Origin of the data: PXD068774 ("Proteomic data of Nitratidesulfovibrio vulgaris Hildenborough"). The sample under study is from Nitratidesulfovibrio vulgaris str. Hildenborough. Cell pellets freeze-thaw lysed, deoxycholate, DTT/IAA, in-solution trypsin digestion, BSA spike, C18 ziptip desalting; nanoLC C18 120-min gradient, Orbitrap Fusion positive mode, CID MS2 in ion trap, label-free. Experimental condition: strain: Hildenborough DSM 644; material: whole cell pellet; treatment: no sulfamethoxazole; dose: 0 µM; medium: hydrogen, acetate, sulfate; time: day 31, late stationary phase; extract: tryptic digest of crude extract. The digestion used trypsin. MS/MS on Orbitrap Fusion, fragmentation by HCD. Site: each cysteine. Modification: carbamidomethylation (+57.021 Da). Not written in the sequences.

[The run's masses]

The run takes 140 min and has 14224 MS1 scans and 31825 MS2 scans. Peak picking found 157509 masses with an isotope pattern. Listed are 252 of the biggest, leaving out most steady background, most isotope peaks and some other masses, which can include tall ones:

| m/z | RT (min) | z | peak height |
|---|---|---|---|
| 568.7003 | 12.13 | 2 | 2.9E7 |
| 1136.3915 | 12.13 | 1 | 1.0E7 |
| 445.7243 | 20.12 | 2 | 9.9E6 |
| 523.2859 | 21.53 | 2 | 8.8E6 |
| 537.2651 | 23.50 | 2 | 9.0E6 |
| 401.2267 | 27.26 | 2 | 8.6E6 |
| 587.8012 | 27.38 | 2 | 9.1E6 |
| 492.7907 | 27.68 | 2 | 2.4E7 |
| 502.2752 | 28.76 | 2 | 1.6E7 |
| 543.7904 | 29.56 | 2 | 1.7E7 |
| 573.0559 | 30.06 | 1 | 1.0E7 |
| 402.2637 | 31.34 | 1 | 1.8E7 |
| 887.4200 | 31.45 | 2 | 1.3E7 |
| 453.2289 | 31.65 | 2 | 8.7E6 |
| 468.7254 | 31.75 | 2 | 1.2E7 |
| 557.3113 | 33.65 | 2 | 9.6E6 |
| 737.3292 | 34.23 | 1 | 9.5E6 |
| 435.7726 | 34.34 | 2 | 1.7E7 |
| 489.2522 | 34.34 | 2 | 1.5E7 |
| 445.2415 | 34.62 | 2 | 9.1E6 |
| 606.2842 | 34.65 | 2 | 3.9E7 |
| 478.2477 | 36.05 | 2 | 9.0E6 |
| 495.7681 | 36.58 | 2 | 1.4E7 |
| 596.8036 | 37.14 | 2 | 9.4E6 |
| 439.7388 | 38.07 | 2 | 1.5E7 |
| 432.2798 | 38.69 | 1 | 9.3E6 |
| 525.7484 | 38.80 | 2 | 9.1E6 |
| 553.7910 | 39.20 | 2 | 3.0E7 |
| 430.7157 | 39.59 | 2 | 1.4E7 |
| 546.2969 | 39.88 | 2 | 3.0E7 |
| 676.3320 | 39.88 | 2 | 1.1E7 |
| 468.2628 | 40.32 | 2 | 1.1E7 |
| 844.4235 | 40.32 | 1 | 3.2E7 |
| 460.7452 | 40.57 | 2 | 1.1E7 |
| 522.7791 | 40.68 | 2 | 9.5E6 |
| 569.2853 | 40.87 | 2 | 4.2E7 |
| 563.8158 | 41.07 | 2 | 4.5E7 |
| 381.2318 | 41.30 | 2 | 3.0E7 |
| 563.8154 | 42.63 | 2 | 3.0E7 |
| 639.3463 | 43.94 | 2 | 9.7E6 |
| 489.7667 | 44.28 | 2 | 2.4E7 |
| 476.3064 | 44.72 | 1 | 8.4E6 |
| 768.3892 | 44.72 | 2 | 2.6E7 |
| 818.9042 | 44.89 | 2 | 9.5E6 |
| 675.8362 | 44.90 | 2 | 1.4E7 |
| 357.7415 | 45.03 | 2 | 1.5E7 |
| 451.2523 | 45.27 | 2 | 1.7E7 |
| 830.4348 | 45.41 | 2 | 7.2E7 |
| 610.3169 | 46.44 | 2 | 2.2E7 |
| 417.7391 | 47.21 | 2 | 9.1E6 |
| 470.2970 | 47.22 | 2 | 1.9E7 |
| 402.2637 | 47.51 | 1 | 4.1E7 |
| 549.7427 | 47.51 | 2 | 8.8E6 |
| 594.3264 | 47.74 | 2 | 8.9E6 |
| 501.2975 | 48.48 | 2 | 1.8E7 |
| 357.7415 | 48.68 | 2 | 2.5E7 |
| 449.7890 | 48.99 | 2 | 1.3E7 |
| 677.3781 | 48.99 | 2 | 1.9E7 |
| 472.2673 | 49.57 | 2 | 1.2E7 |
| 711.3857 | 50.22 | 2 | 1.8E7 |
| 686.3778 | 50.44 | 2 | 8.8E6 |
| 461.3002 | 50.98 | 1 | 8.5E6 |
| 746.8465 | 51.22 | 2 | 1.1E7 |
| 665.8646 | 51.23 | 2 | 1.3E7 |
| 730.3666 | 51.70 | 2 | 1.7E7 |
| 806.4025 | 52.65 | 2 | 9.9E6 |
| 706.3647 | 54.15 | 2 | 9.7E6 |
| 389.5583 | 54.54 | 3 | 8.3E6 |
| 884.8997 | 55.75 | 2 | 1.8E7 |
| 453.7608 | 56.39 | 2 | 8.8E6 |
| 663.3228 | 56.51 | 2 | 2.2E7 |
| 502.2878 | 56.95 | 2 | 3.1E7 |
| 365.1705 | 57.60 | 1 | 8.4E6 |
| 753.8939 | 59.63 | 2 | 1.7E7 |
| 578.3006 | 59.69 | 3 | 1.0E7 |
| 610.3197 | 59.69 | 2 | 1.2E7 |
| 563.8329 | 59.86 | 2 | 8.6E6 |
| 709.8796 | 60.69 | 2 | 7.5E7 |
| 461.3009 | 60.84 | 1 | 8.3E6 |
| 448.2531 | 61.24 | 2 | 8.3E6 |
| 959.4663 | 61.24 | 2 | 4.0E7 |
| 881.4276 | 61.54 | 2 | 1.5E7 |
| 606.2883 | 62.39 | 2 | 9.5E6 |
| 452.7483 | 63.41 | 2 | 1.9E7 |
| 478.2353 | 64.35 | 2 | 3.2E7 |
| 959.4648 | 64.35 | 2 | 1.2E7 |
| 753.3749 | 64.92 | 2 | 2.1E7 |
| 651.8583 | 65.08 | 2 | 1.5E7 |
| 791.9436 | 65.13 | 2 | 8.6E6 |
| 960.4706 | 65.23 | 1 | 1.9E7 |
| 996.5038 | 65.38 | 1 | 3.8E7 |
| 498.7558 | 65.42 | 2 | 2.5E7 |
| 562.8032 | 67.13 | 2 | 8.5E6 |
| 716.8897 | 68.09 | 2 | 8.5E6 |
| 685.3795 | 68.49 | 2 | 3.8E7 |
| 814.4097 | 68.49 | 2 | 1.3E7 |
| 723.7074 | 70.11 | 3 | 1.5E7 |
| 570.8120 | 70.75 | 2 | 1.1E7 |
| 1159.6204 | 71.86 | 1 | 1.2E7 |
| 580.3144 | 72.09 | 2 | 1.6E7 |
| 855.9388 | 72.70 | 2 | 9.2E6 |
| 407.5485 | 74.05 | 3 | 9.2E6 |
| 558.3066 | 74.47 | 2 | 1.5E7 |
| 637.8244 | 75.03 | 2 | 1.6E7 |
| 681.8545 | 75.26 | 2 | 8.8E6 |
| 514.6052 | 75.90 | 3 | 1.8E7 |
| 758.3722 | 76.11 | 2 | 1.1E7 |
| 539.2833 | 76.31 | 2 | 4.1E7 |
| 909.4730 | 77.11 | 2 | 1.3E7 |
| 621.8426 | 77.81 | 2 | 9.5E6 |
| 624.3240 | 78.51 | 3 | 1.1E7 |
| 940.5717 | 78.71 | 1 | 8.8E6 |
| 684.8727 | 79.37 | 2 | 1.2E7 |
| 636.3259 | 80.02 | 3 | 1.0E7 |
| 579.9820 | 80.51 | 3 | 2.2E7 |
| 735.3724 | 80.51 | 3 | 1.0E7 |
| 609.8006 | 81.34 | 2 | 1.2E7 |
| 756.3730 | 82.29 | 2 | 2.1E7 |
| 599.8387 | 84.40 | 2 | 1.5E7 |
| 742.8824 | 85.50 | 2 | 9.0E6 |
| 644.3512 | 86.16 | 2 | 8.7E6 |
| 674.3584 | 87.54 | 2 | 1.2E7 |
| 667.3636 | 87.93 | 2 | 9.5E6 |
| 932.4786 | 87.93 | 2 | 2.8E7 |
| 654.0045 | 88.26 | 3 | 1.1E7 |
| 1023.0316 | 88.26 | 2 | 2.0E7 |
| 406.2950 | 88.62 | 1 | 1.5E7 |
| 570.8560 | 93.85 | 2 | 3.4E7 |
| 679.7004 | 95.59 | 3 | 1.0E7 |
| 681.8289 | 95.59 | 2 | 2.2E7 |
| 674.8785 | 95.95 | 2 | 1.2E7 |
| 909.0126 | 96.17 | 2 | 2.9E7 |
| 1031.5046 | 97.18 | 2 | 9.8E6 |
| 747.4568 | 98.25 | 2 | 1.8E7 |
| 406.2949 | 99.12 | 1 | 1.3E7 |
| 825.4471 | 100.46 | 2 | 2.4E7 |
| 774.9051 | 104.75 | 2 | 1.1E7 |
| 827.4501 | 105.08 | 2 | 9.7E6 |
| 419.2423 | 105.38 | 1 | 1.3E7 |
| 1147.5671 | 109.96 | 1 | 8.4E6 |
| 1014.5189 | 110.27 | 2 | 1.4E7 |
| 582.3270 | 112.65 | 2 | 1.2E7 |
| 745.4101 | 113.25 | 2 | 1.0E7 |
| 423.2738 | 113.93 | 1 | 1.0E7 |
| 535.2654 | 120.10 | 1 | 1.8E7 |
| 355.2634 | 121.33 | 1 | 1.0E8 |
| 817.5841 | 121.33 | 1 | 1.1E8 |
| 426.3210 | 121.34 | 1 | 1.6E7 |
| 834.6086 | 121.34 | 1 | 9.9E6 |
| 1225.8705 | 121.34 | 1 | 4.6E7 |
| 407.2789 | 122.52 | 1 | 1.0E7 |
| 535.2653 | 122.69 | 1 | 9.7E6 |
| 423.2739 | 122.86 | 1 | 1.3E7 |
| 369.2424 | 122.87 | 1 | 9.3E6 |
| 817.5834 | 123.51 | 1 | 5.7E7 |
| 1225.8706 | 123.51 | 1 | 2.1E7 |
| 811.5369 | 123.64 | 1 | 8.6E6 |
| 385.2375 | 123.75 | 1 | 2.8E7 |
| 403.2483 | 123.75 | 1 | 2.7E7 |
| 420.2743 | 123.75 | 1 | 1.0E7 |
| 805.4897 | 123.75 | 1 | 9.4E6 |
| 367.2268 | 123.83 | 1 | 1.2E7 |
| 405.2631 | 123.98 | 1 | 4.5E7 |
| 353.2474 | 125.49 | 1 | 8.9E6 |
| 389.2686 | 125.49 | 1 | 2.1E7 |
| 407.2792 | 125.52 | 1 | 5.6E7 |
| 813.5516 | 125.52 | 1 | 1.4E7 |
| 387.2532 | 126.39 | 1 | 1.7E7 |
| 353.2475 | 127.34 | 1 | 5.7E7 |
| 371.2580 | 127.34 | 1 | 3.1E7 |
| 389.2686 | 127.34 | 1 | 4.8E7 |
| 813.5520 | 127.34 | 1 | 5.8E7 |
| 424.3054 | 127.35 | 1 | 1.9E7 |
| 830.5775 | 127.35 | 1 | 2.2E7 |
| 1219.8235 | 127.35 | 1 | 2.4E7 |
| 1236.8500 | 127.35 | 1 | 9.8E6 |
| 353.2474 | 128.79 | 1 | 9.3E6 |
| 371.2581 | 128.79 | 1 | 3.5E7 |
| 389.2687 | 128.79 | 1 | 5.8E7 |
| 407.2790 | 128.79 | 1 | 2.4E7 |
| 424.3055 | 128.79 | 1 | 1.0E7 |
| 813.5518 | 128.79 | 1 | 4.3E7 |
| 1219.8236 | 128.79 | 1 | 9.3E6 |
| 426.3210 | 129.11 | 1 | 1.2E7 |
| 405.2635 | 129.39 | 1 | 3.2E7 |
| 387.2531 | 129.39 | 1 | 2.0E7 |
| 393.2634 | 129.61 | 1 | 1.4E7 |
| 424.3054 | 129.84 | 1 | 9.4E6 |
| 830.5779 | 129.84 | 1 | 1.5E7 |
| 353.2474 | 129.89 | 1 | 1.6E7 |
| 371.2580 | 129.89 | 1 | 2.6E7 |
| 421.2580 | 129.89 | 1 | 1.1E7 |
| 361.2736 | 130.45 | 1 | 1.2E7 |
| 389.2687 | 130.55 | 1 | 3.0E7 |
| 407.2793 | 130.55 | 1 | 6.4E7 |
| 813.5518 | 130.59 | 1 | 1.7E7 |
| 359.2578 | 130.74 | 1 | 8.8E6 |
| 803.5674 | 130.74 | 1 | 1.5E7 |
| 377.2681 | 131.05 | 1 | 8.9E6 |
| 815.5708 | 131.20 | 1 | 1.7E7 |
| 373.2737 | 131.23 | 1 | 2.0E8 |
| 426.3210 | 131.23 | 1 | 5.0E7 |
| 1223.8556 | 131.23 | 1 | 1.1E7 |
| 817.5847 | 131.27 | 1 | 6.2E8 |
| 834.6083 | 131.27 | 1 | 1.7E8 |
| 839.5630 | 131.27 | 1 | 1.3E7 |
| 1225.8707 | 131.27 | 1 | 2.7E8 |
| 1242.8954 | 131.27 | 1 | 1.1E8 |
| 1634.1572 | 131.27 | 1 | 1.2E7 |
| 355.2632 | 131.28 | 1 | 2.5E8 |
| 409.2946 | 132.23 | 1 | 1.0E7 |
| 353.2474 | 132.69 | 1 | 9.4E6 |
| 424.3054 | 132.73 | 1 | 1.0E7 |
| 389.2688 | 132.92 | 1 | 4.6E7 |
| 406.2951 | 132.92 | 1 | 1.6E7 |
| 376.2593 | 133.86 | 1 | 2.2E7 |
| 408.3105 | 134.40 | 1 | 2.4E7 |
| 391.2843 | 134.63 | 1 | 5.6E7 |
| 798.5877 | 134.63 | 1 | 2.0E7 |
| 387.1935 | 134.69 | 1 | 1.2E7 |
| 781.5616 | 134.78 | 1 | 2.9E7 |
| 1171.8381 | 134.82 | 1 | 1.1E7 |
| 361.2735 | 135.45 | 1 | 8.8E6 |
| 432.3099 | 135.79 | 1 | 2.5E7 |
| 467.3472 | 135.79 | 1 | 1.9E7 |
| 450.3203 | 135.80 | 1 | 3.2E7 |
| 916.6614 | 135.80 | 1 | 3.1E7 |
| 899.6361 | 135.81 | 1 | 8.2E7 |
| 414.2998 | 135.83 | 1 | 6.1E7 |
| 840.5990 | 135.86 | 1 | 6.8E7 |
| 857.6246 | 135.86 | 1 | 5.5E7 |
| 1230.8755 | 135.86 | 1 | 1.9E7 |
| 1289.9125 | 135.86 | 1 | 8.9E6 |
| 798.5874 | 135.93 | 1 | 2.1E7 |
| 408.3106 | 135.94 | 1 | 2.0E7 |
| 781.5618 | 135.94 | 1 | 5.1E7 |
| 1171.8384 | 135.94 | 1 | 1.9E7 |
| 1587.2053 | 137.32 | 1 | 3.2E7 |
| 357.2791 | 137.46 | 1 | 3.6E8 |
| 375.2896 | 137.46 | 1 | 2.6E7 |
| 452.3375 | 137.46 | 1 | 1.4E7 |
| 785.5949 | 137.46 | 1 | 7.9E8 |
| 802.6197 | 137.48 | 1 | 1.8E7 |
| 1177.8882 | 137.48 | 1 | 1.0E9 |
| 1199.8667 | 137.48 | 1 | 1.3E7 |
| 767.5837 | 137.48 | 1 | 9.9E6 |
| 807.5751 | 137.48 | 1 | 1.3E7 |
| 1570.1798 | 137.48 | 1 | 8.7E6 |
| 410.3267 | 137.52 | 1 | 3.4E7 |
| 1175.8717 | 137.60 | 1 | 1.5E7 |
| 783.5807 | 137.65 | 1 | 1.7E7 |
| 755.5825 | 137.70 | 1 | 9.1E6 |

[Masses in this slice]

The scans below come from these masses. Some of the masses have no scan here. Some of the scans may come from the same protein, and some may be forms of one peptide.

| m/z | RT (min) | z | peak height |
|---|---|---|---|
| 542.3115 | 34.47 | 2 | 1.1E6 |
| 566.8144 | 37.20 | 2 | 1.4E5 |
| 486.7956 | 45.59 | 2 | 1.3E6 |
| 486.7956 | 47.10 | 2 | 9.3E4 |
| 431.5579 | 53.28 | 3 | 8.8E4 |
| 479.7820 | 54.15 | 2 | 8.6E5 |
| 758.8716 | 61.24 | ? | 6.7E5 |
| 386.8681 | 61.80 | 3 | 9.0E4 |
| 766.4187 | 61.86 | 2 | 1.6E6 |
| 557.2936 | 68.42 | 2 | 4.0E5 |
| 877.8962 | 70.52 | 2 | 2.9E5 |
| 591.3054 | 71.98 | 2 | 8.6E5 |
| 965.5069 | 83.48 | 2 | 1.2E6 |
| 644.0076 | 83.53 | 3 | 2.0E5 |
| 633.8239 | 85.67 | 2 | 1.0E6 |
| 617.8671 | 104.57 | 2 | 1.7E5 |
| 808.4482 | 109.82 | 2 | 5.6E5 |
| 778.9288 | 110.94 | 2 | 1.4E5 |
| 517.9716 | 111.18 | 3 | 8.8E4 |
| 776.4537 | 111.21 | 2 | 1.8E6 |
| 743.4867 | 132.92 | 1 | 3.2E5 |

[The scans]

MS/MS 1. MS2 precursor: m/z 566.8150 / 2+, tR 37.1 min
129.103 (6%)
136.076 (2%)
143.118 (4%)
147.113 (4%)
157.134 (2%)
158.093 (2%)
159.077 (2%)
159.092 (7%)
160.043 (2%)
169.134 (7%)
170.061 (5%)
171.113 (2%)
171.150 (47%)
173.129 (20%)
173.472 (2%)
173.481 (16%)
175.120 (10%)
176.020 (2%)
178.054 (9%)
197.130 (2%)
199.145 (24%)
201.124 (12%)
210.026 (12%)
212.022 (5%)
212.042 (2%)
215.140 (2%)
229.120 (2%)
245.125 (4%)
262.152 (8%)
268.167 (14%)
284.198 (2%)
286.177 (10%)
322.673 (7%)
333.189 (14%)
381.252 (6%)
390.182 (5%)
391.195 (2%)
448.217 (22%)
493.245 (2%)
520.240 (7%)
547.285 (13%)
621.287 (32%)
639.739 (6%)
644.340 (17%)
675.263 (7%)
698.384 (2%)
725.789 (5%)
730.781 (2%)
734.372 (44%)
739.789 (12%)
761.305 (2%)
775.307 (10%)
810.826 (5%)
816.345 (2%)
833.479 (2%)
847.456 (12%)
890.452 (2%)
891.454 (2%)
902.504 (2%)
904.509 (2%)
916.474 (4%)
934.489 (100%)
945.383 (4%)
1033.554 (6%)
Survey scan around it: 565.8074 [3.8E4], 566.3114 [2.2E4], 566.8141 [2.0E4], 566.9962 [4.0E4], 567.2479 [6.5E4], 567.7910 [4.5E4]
Proposed sequence: VVSIITEESR - 99%
Source protein: Molybdenum-pterin binding domain protein/site-specific recombinase, phage integrase family (DVU_0179, Q72FN4)
Annotated peaks:
y1-NH3: 158.093
a2: 171.150
SI-CO internal: 173.129
y1: 175.120
IT-H2O internal: 197.130
b2: 199.145
SI internal: 201.124
IT internal: 215.140
y2-NH3: 245.125
y2: 262.152
b3-H2O: 268.167
b3: 286.177
b4-H2O: 381.252
y3: 391.195
y4: 520.240
y5: 621.287
y6: 734.372
y7: 847.456
y8-H2O: 916.474
y8: 934.489
y9: 1033.554

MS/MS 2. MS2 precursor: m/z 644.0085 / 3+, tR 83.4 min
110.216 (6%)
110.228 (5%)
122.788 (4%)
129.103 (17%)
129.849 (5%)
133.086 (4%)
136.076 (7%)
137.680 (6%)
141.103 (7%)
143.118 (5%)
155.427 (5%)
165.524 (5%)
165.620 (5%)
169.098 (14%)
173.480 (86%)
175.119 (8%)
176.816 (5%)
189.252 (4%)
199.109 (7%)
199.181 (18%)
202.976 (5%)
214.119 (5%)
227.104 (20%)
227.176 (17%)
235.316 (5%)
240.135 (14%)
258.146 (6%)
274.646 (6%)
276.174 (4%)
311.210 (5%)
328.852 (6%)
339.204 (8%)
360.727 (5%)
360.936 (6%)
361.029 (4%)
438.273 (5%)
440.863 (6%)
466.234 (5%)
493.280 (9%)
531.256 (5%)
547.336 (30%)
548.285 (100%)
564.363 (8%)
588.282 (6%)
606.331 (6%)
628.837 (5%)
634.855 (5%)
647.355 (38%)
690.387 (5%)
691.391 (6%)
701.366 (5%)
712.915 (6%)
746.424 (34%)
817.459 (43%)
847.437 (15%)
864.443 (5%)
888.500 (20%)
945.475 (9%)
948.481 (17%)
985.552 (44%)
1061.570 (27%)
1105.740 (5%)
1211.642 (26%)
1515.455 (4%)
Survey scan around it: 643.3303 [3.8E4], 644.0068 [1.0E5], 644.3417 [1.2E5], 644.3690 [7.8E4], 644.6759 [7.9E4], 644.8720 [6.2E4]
Proposed sequence: GGVTYGALPEPAAVVPFER - 99%
Source protein: Indolepyruvate oxidoreductase subunit IorA (DVU_1951, Q72AP1)
Annotated peaks:
imm. Y: 136.076
PA-CO internal: 141.103
PA internal: 169.098
y1: 175.119
PE-CO internal: 199.109
b3: 214.119
PE internal: 227.104
PAA internal: 240.135
GVT internal: 258.146
y4^2+: 274.646
GALP internal: 339.204
PAAVV internal: 438.273
PEPAA internal: 466.234
y9^2+: 493.280
y4-NH3: 531.256
y4: 548.285
b7-H2O: 588.282
y11^2+: 606.331
y5: 647.355
b8-H2O: 701.366
y6: 746.424
y7: 817.459
y8: 888.500
b10: 945.475
y9: 985.552
y11: 1211.642

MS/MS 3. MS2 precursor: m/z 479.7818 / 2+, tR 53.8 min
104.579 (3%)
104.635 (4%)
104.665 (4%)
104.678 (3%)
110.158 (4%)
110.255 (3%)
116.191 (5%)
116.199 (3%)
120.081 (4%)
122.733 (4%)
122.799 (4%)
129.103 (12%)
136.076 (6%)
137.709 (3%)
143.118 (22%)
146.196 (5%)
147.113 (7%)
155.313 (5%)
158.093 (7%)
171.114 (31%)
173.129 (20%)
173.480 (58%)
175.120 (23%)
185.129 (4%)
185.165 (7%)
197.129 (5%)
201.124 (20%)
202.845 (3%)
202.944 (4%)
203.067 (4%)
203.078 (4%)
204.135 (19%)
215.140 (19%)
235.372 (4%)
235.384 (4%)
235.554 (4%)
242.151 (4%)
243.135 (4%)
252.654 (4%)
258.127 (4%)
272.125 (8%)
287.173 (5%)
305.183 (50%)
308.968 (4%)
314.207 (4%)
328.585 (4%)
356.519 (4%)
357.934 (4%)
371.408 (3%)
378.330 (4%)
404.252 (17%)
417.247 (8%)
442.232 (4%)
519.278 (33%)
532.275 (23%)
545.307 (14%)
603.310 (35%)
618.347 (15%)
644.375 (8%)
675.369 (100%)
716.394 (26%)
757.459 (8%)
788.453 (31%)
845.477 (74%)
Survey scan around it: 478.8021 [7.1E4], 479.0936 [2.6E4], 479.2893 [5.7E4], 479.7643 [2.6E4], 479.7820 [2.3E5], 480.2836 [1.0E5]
Proposed sequence: LGLGVDVTGK - 99%
Source protein: Indolepyruvate oxidoreductase subunit IorA (DVU_1951, Q72AP1)
Annotated peaks:
y1-H2O: 129.103
a2: 143.118
y1: 147.113
b2: 171.114
VT-CO internal: 173.129
VT internal: 201.124
y2: 204.135
GVD internal: 272.125
y3-H2O: 287.173
y3: 305.183
y4: 404.252
y5: 519.278
y6: 618.347
y7: 675.369
y8: 788.453
y9: 845.477

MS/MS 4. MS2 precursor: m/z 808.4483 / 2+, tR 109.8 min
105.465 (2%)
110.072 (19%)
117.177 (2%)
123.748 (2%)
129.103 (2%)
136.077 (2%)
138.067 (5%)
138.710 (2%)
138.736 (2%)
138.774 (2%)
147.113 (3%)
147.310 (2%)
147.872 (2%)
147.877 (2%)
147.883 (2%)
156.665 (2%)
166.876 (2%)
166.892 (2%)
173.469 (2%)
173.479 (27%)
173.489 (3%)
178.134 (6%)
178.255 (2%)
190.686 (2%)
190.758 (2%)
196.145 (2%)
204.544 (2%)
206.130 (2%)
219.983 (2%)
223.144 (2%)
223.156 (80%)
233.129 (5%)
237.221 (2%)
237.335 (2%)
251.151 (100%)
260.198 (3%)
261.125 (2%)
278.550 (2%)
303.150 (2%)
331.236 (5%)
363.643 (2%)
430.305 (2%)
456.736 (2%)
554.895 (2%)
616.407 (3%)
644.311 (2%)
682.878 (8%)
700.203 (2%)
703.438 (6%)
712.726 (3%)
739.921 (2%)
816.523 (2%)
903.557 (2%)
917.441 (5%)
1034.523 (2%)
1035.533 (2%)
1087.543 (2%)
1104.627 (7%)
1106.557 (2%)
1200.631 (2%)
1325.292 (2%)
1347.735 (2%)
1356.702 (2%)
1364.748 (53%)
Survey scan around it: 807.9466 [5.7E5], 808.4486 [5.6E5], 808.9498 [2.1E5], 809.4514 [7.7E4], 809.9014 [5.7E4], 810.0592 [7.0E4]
Proposed sequence: HLPYSNSISSVVALK via the M+1 peak - 90%
Source protein: Heterodisulfide reductase, iron-sulfur-binding subunit, putative (DVU_0849, Q72DT0)
Annotated peaks:
imm. H: 110.072
y1-H2O: 129.103
imm. Y: 136.077
y1: 147.113
a2: 223.156
PY-CO internal: 233.129
b2: 251.151
y2: 260.198
PY internal: 261.125
y3: 331.236
y4: 430.305
b8^2+: 456.736
y6: 616.407
y13^2+: 682.878
y7: 703.438
y8: 816.523
y9: 903.557
y11: 1104.627
y13: 1364.748

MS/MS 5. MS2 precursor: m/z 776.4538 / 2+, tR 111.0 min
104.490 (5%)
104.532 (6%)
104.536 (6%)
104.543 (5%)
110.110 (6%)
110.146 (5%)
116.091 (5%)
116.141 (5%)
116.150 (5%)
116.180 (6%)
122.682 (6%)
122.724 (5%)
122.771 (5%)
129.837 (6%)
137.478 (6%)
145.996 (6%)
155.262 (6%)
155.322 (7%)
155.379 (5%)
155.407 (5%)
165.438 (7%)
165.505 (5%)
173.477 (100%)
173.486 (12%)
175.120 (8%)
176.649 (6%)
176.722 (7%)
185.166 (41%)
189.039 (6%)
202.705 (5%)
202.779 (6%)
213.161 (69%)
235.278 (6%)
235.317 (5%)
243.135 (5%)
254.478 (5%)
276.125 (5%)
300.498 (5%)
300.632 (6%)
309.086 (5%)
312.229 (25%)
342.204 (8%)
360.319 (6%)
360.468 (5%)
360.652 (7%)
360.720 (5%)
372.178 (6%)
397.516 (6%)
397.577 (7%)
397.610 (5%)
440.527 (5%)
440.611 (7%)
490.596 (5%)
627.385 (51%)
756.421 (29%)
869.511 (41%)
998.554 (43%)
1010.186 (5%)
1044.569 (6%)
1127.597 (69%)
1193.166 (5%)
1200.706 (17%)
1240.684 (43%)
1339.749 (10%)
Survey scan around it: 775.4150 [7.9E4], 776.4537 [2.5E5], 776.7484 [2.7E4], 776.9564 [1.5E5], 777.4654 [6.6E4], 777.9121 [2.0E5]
Proposed sequence: VLVLEELEPLLER - 99%
Source protein: Indolepyruvate oxidoreductase subunit IorA (DVU_1951, Q72AP1)
Annotated peaks:
y1: 175.120
a2: 185.166
b2: 213.161
LE internal: 243.135
b3: 312.229
VLE internal: 342.204
LEE internal: 372.178
y5: 627.385
y6: 756.421
y7: 869.511
y8: 998.554
y9: 1127.597
y10: 1240.684
y11: 1339.749

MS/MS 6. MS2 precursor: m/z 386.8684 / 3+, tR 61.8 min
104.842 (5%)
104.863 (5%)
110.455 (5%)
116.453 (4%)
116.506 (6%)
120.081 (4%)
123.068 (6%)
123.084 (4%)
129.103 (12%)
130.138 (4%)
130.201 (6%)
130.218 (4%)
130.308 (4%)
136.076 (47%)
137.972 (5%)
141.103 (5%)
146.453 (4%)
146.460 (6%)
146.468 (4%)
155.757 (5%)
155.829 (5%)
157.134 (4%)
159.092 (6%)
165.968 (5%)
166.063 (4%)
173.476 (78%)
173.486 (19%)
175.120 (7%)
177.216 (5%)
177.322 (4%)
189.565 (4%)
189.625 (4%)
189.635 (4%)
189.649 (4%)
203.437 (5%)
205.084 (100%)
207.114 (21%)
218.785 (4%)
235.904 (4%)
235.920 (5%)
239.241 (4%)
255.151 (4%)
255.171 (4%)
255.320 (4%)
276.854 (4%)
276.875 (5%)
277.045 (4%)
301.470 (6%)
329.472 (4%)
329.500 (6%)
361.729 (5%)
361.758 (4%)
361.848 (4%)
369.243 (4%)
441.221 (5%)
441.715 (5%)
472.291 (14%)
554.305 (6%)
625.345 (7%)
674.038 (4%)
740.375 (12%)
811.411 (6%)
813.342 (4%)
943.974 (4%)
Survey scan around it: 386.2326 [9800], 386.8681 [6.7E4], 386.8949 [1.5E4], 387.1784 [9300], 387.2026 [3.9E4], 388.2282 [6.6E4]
Proposed sequence: AYLADALHER - 99%
Source protein: Indolepyruvate oxidoreductase subunit IorA (DVU_1951, Q72AP1)
Annotated peaks:
imm. Y: 136.076
y1: 175.120
a2: 207.114
y3: 441.221
y4: 554.305
y5: 625.345
y6: 740.375
y7: 811.411

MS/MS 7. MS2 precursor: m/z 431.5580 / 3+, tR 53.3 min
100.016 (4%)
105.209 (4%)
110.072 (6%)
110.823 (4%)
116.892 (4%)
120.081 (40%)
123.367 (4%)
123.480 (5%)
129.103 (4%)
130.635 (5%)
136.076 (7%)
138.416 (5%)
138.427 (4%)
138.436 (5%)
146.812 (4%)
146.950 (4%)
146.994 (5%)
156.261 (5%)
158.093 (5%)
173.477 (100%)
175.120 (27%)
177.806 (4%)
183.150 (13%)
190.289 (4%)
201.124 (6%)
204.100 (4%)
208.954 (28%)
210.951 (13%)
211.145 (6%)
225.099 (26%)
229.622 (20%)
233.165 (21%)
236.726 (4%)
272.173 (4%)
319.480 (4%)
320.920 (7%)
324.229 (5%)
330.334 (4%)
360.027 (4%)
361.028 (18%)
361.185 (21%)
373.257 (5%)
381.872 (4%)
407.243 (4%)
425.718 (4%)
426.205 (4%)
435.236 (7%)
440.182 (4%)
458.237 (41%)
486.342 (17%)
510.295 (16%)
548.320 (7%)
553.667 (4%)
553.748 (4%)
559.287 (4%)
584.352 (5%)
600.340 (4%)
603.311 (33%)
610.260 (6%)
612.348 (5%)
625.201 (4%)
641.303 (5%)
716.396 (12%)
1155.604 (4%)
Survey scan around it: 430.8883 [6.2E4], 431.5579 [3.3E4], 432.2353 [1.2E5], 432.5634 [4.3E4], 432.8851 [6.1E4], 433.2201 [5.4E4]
Proposed sequence: SHPLLADTPGER - 99%
Source protein: Indolepyruvate oxidoreductase subunit IorA (DVU_1951, Q72AP1)
Annotated peaks:
imm. H: 110.072
y1-NH3: 158.093
y1: 175.120
b2: 225.099
y4^2+: 229.622
PLL internal: 324.229
y3: 361.185
a4: 407.243
b4: 435.236
y4: 458.237
PLLAD internal: 510.295
b5: 548.320
y5: 559.287

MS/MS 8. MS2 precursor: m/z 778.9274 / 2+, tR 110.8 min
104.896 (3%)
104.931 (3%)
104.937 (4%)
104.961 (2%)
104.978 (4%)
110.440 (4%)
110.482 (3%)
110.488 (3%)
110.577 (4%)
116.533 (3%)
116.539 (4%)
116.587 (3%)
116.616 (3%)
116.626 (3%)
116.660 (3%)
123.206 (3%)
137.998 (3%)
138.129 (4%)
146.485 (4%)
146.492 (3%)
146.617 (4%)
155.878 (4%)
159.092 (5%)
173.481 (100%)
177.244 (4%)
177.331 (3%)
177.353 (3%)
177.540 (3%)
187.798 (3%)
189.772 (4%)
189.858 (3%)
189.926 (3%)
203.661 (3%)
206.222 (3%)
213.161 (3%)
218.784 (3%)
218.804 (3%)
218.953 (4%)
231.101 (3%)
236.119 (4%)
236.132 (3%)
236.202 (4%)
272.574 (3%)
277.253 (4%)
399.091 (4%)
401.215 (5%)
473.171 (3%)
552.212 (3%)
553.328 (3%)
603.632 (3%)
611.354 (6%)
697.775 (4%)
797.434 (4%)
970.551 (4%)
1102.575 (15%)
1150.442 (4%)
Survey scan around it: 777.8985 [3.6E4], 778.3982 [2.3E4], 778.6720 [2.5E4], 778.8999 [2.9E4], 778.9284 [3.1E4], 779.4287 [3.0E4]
Proposed sequence: VLELGFTWPLPER - 90%
Source protein: Indolepyruvate oxidoreductase subunit IorA (DVU_1951, Q72AP1)
Annotated peaks:
imm. W: 159.092
b2: 213.161
y3: 401.215
y5: 611.354
y6: 797.434
y9: 1102.575

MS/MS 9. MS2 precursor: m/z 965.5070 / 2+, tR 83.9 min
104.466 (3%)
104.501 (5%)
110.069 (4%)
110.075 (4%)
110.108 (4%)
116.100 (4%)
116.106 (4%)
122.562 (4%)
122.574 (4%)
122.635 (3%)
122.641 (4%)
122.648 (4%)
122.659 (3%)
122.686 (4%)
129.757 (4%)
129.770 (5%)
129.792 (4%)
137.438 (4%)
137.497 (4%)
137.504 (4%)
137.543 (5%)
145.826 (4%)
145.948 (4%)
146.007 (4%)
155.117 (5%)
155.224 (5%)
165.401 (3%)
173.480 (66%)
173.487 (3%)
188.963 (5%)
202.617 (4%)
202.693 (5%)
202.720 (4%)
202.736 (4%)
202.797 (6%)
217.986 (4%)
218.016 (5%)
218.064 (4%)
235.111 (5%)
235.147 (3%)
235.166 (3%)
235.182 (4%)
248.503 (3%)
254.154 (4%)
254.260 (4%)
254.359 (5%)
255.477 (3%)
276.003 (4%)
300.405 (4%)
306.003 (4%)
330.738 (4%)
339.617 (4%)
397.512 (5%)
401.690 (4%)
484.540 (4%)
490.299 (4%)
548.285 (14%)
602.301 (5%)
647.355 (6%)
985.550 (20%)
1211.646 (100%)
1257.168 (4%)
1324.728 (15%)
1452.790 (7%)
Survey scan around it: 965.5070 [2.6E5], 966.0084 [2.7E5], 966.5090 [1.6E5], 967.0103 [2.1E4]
Same neutral mass as scan 2, at another charge and at about the same time. Recurring here: that scan's y4, y5, y9 and y11.
Proposed sequence: GGVTYGALPEPAAVVPFER - 90%
Source protein: Indolepyruvate oxidoreductase subunit IorA (DVU_1951, Q72AP1)
Annotated peaks:
y4: 548.285
y5: 647.355
y9: 985.550
y11: 1211.646
y12: 1324.728
y14: 1452.790

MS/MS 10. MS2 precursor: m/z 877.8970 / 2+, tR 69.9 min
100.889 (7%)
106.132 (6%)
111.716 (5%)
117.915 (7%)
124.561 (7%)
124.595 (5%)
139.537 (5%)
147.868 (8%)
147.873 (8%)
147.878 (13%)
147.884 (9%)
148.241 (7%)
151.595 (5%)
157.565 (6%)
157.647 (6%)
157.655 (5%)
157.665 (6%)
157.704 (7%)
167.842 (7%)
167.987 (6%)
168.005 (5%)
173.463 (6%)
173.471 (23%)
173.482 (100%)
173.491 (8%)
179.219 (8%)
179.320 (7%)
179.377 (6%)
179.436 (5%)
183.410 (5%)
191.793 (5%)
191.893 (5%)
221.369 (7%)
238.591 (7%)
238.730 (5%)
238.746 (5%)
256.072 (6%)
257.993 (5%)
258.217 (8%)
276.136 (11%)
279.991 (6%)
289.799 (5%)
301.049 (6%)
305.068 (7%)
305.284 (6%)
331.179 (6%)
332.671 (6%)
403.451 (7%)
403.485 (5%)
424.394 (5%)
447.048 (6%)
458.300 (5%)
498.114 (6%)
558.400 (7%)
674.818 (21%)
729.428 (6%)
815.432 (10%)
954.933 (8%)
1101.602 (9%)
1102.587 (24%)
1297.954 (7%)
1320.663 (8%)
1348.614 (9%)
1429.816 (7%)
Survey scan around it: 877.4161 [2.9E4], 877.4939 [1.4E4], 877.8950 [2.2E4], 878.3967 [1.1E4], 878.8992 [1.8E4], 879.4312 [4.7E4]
Proposed sequence: FAGMPCFEPATAQEAK - 60%
Source protein: Indolepyruvate oxidoreductase subunit IorA (DVU_1951, Q72AP1), if the peptide is right
Annotated peaks:
b3: 276.136
y12^2+: 674.818
y8: 815.432
y12: 1348.614

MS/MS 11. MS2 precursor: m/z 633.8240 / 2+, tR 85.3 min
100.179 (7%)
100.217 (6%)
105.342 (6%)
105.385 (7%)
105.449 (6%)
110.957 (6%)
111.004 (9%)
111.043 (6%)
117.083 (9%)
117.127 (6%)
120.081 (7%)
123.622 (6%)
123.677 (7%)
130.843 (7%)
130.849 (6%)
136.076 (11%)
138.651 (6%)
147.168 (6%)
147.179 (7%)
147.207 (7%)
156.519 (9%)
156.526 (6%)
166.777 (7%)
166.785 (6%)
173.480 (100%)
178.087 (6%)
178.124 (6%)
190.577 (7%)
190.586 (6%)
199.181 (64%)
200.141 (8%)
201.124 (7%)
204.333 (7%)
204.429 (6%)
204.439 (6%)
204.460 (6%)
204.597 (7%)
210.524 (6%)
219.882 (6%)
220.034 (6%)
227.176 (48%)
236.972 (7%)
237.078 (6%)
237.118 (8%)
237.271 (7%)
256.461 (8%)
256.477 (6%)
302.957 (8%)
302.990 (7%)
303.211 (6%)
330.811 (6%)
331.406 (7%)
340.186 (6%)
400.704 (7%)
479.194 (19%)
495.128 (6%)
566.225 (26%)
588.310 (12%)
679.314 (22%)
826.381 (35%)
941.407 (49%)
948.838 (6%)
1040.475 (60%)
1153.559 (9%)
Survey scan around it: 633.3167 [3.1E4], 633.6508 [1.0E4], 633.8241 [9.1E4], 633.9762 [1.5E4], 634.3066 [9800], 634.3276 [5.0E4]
Proposed sequence: LLVDFLSGCDK - 99%
Source protein: Indolepyruvate oxidoreductase subunit IorA (DVU_1951, Q72AP1)
Annotated peaks:
imm. F: 120.081
a2: 199.181
LS internal: 201.124
b2: 227.176
y4: 479.194
y5: 566.225
y6: 679.314
y7: 826.381
y8: 941.407
y9: 1040.475
y10: 1153.559

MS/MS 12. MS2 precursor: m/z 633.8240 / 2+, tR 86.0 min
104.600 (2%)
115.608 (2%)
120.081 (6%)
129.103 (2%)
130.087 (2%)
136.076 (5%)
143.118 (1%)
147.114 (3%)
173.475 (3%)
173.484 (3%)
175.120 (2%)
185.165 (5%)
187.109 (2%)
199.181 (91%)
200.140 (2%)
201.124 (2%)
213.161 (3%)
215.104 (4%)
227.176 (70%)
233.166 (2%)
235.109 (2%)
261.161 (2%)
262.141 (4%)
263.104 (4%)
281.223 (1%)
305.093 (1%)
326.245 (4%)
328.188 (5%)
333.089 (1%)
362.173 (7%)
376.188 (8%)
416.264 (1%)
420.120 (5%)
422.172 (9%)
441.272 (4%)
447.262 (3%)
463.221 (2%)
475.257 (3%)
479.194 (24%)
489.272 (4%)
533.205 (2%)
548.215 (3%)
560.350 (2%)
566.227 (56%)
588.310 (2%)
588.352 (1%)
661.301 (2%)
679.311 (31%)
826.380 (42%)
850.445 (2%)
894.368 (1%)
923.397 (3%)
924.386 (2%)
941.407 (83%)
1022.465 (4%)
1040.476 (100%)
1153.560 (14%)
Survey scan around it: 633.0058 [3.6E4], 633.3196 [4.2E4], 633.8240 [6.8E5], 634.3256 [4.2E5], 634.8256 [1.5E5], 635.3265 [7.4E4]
Same precursor as scan 11. Shared peaks include that scan's b2, y4, y5, y6, y7, y8, y9 and y10.
Proposed sequence: LLVDFLSGCDK - 99%
Source protein: Indolepyruvate oxidoreductase subunit IorA (DVU_1951, Q72AP1)
Annotated peaks:
imm. F: 120.081
y1-H2O: 129.103
y1-NH3: 130.087
y1: 147.114
LV-CO internal: 185.165
VD-CO internal: 187.109
a2: 199.181
LS internal: 201.124
LV internal: 213.161
VD internal: 215.104
b2: 227.176
FL-CO internal: 233.166
DF-CO internal: 235.109
FL internal: 261.161
y2: 262.141
DF internal: 263.104
SGC internal: 305.093
b3: 326.245
LVD internal: 328.188
GCD internal: 333.089
VDF internal: 362.173
DFL internal: 376.188
SGCD internal: 420.120
y3: 422.172
b4: 441.272
DFLS internal: 463.221
LVDF internal: 475.257
y4: 479.194
y5-H2O: 548.215
y5: 566.227
y6-H2O: 661.301
y6: 679.311
y7: 826.380
y8-H2O: 923.397
y8-NH3: 924.386
y8: 941.407
y9-H2O: 1022.465
y9: 1040.476
y10: 1153.560

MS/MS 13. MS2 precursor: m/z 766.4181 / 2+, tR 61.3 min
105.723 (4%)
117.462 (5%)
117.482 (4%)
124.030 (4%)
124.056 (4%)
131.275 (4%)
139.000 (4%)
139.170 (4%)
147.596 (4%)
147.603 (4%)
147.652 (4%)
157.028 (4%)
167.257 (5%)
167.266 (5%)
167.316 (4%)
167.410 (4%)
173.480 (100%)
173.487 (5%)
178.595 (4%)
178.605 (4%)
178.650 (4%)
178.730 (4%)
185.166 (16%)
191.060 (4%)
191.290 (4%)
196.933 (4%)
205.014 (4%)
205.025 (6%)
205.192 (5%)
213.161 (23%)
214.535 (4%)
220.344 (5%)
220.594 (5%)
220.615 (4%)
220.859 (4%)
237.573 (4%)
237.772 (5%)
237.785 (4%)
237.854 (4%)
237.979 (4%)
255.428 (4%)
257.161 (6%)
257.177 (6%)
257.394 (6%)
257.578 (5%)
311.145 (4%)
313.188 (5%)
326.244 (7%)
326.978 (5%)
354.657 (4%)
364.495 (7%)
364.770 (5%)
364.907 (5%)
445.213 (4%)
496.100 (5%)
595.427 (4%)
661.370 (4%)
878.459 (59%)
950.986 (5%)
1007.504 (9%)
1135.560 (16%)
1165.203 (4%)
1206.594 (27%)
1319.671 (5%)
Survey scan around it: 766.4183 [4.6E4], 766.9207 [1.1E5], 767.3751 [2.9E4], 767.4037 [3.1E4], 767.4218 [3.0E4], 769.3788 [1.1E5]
Proposed sequence: VIIAQEPCVLYAR - 90%
Source protein: Indolepyruvate oxidoreductase subunit IorA (DVU_1951, Q72AP1)
Annotated peaks:
a2: 185.166
b2: 213.161
IAQ internal: 313.188
b3: 326.244
y7: 878.459
y8: 1007.504
y9: 1135.560
y10: 1206.594
y11: 1319.671

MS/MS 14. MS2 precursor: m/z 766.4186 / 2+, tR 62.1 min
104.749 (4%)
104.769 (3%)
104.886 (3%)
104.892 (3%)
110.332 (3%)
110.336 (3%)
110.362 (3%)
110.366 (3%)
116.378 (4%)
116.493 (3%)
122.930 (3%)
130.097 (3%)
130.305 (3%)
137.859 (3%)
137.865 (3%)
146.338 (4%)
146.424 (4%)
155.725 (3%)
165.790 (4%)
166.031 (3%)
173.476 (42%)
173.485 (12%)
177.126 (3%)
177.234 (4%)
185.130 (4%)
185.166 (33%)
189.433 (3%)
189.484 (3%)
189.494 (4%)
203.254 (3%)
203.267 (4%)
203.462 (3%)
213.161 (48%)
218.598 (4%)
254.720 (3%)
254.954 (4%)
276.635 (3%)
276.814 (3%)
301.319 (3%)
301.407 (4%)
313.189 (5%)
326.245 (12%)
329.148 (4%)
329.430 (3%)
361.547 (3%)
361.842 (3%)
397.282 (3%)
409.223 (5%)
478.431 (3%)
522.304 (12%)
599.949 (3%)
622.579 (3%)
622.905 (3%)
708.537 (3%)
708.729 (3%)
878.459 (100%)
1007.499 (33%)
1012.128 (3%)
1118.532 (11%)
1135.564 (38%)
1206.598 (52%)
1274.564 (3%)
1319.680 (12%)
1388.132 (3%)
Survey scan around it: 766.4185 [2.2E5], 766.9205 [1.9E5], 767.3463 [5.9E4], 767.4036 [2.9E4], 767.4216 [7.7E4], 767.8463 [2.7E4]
Same precursor as scan 13. Shared peaks include scan 13's b2, b3, y7, y8, y9, y10 and y11.
Proposed sequence: VIIAQEPCVLYAR - 99%
Source protein: Indolepyruvate oxidoreductase subunit IorA (DVU_1951, Q72AP1)
Annotated peaks:
IA internal: 185.130
a2: 185.166
b2: 213.161
IAQ internal: 313.189
b3: 326.245
AQE internal: 329.148
b4: 397.282
y3: 409.223
y4: 522.304
y7: 878.459
y8: 1007.499
y9-NH3: 1118.532
y9: 1135.564
y10: 1206.598
y11: 1319.680

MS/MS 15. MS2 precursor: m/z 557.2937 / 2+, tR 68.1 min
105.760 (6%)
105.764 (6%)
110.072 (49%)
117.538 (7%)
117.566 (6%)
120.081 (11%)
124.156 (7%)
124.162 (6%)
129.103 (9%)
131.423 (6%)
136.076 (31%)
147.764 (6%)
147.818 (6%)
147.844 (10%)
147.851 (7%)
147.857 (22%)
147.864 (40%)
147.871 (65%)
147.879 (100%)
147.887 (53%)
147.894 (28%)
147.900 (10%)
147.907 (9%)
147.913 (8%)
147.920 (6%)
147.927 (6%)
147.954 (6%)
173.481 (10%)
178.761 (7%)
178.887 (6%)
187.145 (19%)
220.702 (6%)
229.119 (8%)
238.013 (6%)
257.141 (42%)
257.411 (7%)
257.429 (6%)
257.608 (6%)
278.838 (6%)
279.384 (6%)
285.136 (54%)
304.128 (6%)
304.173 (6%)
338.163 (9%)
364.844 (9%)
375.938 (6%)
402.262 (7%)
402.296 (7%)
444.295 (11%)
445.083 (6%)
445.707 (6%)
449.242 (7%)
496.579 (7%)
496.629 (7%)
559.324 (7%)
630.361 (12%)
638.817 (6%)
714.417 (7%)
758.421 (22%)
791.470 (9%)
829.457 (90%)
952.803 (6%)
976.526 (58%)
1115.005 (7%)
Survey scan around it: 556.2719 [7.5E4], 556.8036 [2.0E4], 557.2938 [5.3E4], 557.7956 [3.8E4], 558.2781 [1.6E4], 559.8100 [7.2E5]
Proposed sequence: HFAQADVLGR - 99%
Source protein: Indolepyruvate oxidoreductase subunit IorA (DVU_1951, Q72AP1)
Annotated peaks:
imm. H: 110.072
imm. F: 120.081
a2: 257.141
b2: 285.136
b3-H2O: 338.163
y4: 444.295
y5: 559.324
y6: 630.361
y7: 758.421
y8: 829.457
y9: 976.526

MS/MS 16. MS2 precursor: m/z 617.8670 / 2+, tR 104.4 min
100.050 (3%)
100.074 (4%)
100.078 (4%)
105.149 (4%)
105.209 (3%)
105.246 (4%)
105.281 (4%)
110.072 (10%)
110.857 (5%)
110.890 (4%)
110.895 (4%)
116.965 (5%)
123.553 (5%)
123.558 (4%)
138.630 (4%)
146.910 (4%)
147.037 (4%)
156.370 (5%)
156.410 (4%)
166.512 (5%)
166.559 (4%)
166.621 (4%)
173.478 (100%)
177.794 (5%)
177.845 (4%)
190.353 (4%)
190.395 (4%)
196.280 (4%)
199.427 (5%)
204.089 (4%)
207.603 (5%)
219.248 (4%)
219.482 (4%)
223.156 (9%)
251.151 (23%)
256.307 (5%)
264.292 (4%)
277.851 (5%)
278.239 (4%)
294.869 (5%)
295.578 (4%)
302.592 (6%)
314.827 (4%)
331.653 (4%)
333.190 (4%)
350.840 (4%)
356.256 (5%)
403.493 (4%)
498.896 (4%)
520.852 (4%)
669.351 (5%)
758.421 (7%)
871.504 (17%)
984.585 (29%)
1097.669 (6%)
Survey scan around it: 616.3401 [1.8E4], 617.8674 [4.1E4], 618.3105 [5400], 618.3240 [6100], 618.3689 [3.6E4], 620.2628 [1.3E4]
Proposed sequence: HLLLGNEAIVR - 90%
Source protein: Indolepyruvate oxidoreductase subunit IorA (DVU_1951, Q72AP1)
Annotated peaks:
imm. H: 110.072
a2: 223.156
b2: 251.151
y7: 758.421
y8: 871.504
y9: 984.585
y10: 1097.669

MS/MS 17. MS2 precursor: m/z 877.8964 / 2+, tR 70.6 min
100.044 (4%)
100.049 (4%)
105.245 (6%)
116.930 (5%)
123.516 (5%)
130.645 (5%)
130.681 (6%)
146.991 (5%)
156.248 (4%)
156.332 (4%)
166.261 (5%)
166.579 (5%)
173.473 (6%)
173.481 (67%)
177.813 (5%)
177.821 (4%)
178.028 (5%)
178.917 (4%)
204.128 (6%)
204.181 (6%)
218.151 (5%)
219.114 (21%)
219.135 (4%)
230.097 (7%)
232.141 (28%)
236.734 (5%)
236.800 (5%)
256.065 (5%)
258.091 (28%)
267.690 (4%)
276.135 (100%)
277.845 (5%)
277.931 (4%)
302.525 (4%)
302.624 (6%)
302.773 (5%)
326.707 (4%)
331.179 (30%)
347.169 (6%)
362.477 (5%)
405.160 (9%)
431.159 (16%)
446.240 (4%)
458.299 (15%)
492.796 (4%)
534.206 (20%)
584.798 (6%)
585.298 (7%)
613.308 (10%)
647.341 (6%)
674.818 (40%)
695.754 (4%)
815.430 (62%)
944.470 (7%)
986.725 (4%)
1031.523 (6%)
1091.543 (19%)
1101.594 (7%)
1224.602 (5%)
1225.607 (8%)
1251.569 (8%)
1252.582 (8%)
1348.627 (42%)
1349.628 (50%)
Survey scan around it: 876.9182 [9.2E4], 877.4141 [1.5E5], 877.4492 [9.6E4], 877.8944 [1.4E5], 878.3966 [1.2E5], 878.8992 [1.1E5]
Proposed sequence: FAGMPCFEPATAQEAK - 99%
Source protein: Indolepyruvate oxidoreductase subunit IorA (DVU_1951, Q72AP1)
Annotated peaks:
y2: 218.151
b2: 219.114
b3: 276.135
PCF internal: 405.160
PCFE internal: 534.206
y6: 647.341
y12^2+: 674.818
y8: 815.430
y9: 944.470
y10: 1091.543
y11: 1251.569
y11 13C: 1252.582
y12: 1348.627
y12 13C: 1349.628

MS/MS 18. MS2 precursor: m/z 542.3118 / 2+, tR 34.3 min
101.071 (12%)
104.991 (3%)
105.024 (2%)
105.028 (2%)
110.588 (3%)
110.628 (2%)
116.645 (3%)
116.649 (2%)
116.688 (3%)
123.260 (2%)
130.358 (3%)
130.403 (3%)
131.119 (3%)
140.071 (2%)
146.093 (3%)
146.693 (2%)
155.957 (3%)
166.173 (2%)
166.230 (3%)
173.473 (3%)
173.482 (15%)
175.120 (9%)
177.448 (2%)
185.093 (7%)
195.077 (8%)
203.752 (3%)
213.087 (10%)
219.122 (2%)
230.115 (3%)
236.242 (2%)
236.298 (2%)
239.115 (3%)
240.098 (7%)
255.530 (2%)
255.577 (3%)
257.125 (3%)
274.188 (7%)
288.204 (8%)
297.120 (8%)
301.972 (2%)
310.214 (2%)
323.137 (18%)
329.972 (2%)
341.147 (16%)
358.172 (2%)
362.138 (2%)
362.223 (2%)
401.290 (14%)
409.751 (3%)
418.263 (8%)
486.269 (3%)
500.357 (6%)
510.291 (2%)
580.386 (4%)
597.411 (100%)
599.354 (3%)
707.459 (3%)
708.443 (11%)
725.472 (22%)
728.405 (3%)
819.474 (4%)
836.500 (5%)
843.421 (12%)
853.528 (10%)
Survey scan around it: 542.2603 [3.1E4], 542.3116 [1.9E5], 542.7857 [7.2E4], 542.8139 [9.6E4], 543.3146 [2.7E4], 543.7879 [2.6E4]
Proposed sequence: ETQQPVLLR - 99%
Source protein: Indolepyruvate oxidoreductase subunit IorA (DVU_1951, Q72AP1)
Annotated peaks:
imm. Q: 101.071
y1: 175.120
b2-H2O: 213.087
TQ internal: 230.115
QQ internal: 257.125
y2: 288.204
PVL internal: 310.214
b3-H2O: 341.147
TQQ internal: 358.172
y3: 401.290
y4: 500.357
y5-NH3: 580.386
y5: 597.411
y6-NH3: 708.443
y6: 725.472
y7-NH3: 836.500
y7: 853.528

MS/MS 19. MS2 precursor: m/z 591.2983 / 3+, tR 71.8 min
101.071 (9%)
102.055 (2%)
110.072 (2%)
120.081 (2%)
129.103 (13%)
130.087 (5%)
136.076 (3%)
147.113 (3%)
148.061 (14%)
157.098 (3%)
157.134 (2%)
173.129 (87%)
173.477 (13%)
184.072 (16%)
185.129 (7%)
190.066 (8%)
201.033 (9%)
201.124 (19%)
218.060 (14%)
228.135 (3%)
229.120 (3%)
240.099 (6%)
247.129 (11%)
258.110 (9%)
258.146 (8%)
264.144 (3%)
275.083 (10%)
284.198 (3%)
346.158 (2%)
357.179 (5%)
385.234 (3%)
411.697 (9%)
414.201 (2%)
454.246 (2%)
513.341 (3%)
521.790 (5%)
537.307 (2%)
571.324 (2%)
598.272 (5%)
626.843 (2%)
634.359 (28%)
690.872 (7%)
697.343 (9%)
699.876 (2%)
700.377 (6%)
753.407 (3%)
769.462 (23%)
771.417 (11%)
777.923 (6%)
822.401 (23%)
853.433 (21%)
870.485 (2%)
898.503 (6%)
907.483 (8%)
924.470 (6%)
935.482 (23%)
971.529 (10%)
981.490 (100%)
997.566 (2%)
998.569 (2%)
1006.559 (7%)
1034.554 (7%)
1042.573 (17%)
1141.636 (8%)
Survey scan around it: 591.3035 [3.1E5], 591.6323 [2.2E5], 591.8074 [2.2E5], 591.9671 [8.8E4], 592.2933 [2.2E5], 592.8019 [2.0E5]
Proposed sequence: GCGVEQVATVHPYNLK - 99%
Source protein: Indolepyruvate oxidoreductase subunit IorA (DVU_1951, Q72AP1)
Annotated peaks:
imm. Q: 101.071
imm. E: 102.055
imm. H: 110.072
y1-H2O: 129.103
y1-NH3: 130.087
imm. Y: 136.076
y1: 147.113
a2: 190.066
b2: 218.060
b3: 275.083
VEQ internal: 357.179
GVEQ internal: 414.201
y9^2+: 521.790
y4: 537.307
y10^2+: 571.324
y11-NH3^2+: 626.843
y5: 634.359
y12-H2O^2+: 690.872
y12^2+: 699.876
y6: 771.417
y14^2+: 777.923
y7: 870.485
y8: 971.529
y9: 1042.573
y10: 1141.636
Likely interfering peptide: LAVEPLEALAR, 2+, precursor 591.35. Ions: b2 185.129, b3 284.198, y7 769.462, y8 898.503, y9 997.566

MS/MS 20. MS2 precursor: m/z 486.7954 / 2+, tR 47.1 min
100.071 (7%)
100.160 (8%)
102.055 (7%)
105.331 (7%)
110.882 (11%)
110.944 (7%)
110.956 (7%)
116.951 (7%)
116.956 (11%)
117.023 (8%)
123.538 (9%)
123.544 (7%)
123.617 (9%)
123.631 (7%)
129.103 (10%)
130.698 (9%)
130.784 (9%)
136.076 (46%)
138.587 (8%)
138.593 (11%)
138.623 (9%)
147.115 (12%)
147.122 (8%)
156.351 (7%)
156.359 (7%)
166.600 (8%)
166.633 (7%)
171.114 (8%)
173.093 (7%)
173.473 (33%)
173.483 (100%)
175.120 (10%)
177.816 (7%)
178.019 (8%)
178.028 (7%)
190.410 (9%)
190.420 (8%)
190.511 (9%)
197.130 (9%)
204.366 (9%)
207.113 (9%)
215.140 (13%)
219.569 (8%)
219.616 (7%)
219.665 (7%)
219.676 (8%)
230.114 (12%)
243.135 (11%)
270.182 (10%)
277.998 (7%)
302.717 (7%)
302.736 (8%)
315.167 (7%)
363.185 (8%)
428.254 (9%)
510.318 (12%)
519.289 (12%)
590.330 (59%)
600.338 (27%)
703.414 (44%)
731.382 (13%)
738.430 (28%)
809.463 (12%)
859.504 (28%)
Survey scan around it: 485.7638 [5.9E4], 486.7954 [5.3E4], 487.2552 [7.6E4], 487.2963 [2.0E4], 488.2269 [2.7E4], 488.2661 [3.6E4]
Proposed sequence: IGVIASGISR - 99%
Source protein: Indolepyruvate oxidoreductase subunit IorA (DVU_1951, Q72AP1)
Annotated peaks:
b2: 171.114
y1: 175.120
b3: 270.182
y5: 519.289
y6: 590.330
y7: 703.414
y9: 859.504

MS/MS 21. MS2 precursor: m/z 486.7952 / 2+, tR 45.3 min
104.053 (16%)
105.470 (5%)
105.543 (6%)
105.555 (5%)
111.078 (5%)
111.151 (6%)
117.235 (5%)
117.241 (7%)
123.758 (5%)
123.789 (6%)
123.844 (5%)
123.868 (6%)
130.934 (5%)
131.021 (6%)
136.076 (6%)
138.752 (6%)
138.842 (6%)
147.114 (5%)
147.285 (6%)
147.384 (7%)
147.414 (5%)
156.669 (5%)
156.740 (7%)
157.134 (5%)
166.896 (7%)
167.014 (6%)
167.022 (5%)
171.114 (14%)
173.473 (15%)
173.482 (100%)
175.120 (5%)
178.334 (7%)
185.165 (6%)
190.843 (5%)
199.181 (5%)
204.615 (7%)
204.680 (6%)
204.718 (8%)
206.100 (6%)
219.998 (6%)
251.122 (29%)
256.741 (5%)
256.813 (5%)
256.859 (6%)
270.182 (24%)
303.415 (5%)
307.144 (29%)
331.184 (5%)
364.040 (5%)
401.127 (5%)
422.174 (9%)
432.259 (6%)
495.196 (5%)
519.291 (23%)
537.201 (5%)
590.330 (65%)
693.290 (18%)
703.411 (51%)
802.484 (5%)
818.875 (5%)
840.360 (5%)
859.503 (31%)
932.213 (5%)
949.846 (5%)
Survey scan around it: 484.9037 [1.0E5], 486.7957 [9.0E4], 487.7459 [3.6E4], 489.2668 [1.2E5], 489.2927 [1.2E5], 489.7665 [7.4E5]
The same precursor as scan 20, but 2 min earlier. Recurring here: scan 20's b2, b3, y1, y5, y6, y7 and y9.
Proposed sequence: IGVIASGISR - 99%
Source protein: Indolepyruvate oxidoreductase subunit IorA (DVU_1951, Q72AP1)
Annotated peaks:
b2: 171.114
y1: 175.120
b3: 270.182
y4: 432.259
y5: 519.291
y6: 590.330
y7: 703.411
y8: 802.484
y9: 859.503

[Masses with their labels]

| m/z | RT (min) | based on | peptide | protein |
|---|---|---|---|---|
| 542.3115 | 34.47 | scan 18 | ETQQPVLLR | Indolepyruvate oxidoreductase subunit IorA (Q72AP1) |
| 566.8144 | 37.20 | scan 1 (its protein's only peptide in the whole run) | VVSIITEESR | Molybdenum-pterin binding domain protein/site-specific recombinase, phage integrase family (Q72FN4) (rests on one peptide) |
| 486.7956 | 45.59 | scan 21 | IGVIASGISR | Indolepyruvate oxidoreductase subunit IorA (Q72AP1) |
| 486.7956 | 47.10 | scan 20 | IGVIASGISR | Indolepyruvate oxidoreductase subunit IorA (Q72AP1) |
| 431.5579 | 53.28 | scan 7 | SHPLLADTPGER | Indolepyruvate oxidoreductase subunit IorA (Q72AP1) |
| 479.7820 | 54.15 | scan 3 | LGLGVDVTGK | Indolepyruvate oxidoreductase subunit IorA (Q72AP1) |
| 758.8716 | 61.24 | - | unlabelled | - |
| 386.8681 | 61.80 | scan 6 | AYLADALHER | Indolepyruvate oxidoreductase subunit IorA (Q72AP1) |
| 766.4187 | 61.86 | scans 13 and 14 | VIIAQEPCVLYAR | Indolepyruvate oxidoreductase subunit IorA (Q72AP1) |
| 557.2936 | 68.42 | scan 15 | HFAQADVLGR | Indolepyruvate oxidoreductase subunit IorA (Q72AP1) |
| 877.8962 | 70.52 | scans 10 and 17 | FAGMPCFEPATAQEAK | Indolepyruvate oxidoreductase subunit IorA (Q72AP1) |
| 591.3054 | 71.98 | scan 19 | GCGVEQVATVHPYNLK | Indolepyruvate oxidoreductase subunit IorA (Q72AP1) |
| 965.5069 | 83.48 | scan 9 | GGVTYGALPEPAAVVPFER | Indolepyruvate oxidoreductase subunit IorA (Q72AP1) |
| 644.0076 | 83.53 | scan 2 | GGVTYGALPEPAAVVPFER | Indolepyruvate oxidoreductase subunit IorA (Q72AP1) |
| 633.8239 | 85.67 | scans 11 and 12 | LLVDFLSGCDK | Indolepyruvate oxidoreductase subunit IorA (Q72AP1) |
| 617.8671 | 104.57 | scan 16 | HLLLGNEAIVR | Indolepyruvate oxidoreductase subunit IorA (Q72AP1) |
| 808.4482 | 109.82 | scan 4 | HLPYSNSISSVVALK via the M+1 peak | Heterodisulfide reductase, iron-sulfur-binding subunit, putative (Q72DT0) |
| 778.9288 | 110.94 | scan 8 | VLELGFTWPLPER | Indolepyruvate oxidoreductase subunit IorA (Q72AP1) |
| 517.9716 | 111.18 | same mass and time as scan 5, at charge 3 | VLVLEELEPLLER | Indolepyruvate oxidoreductase subunit IorA (Q72AP1) |
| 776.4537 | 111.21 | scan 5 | VLVLEELEPLLER | Indolepyruvate oxidoreductase subunit IorA (Q72AP1) |
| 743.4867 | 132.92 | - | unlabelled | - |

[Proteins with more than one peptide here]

- Scans 2, 3, 5, 6, 7, 8, 9, 11, 12, 13, 14, 15, 16, 17, 18, 19, 20 and 21: 14 peptides of Indolepyruvate oxidoreductase subunit IorA (DVU_1951, Q72AP1). These scans cover residues 2-24, 136-151, 163-171, 181-199, 215-224, 243-262, 270-306, 315-324, 506-521 and 538-550 of its 616 residues. Scan 10 may belong here too.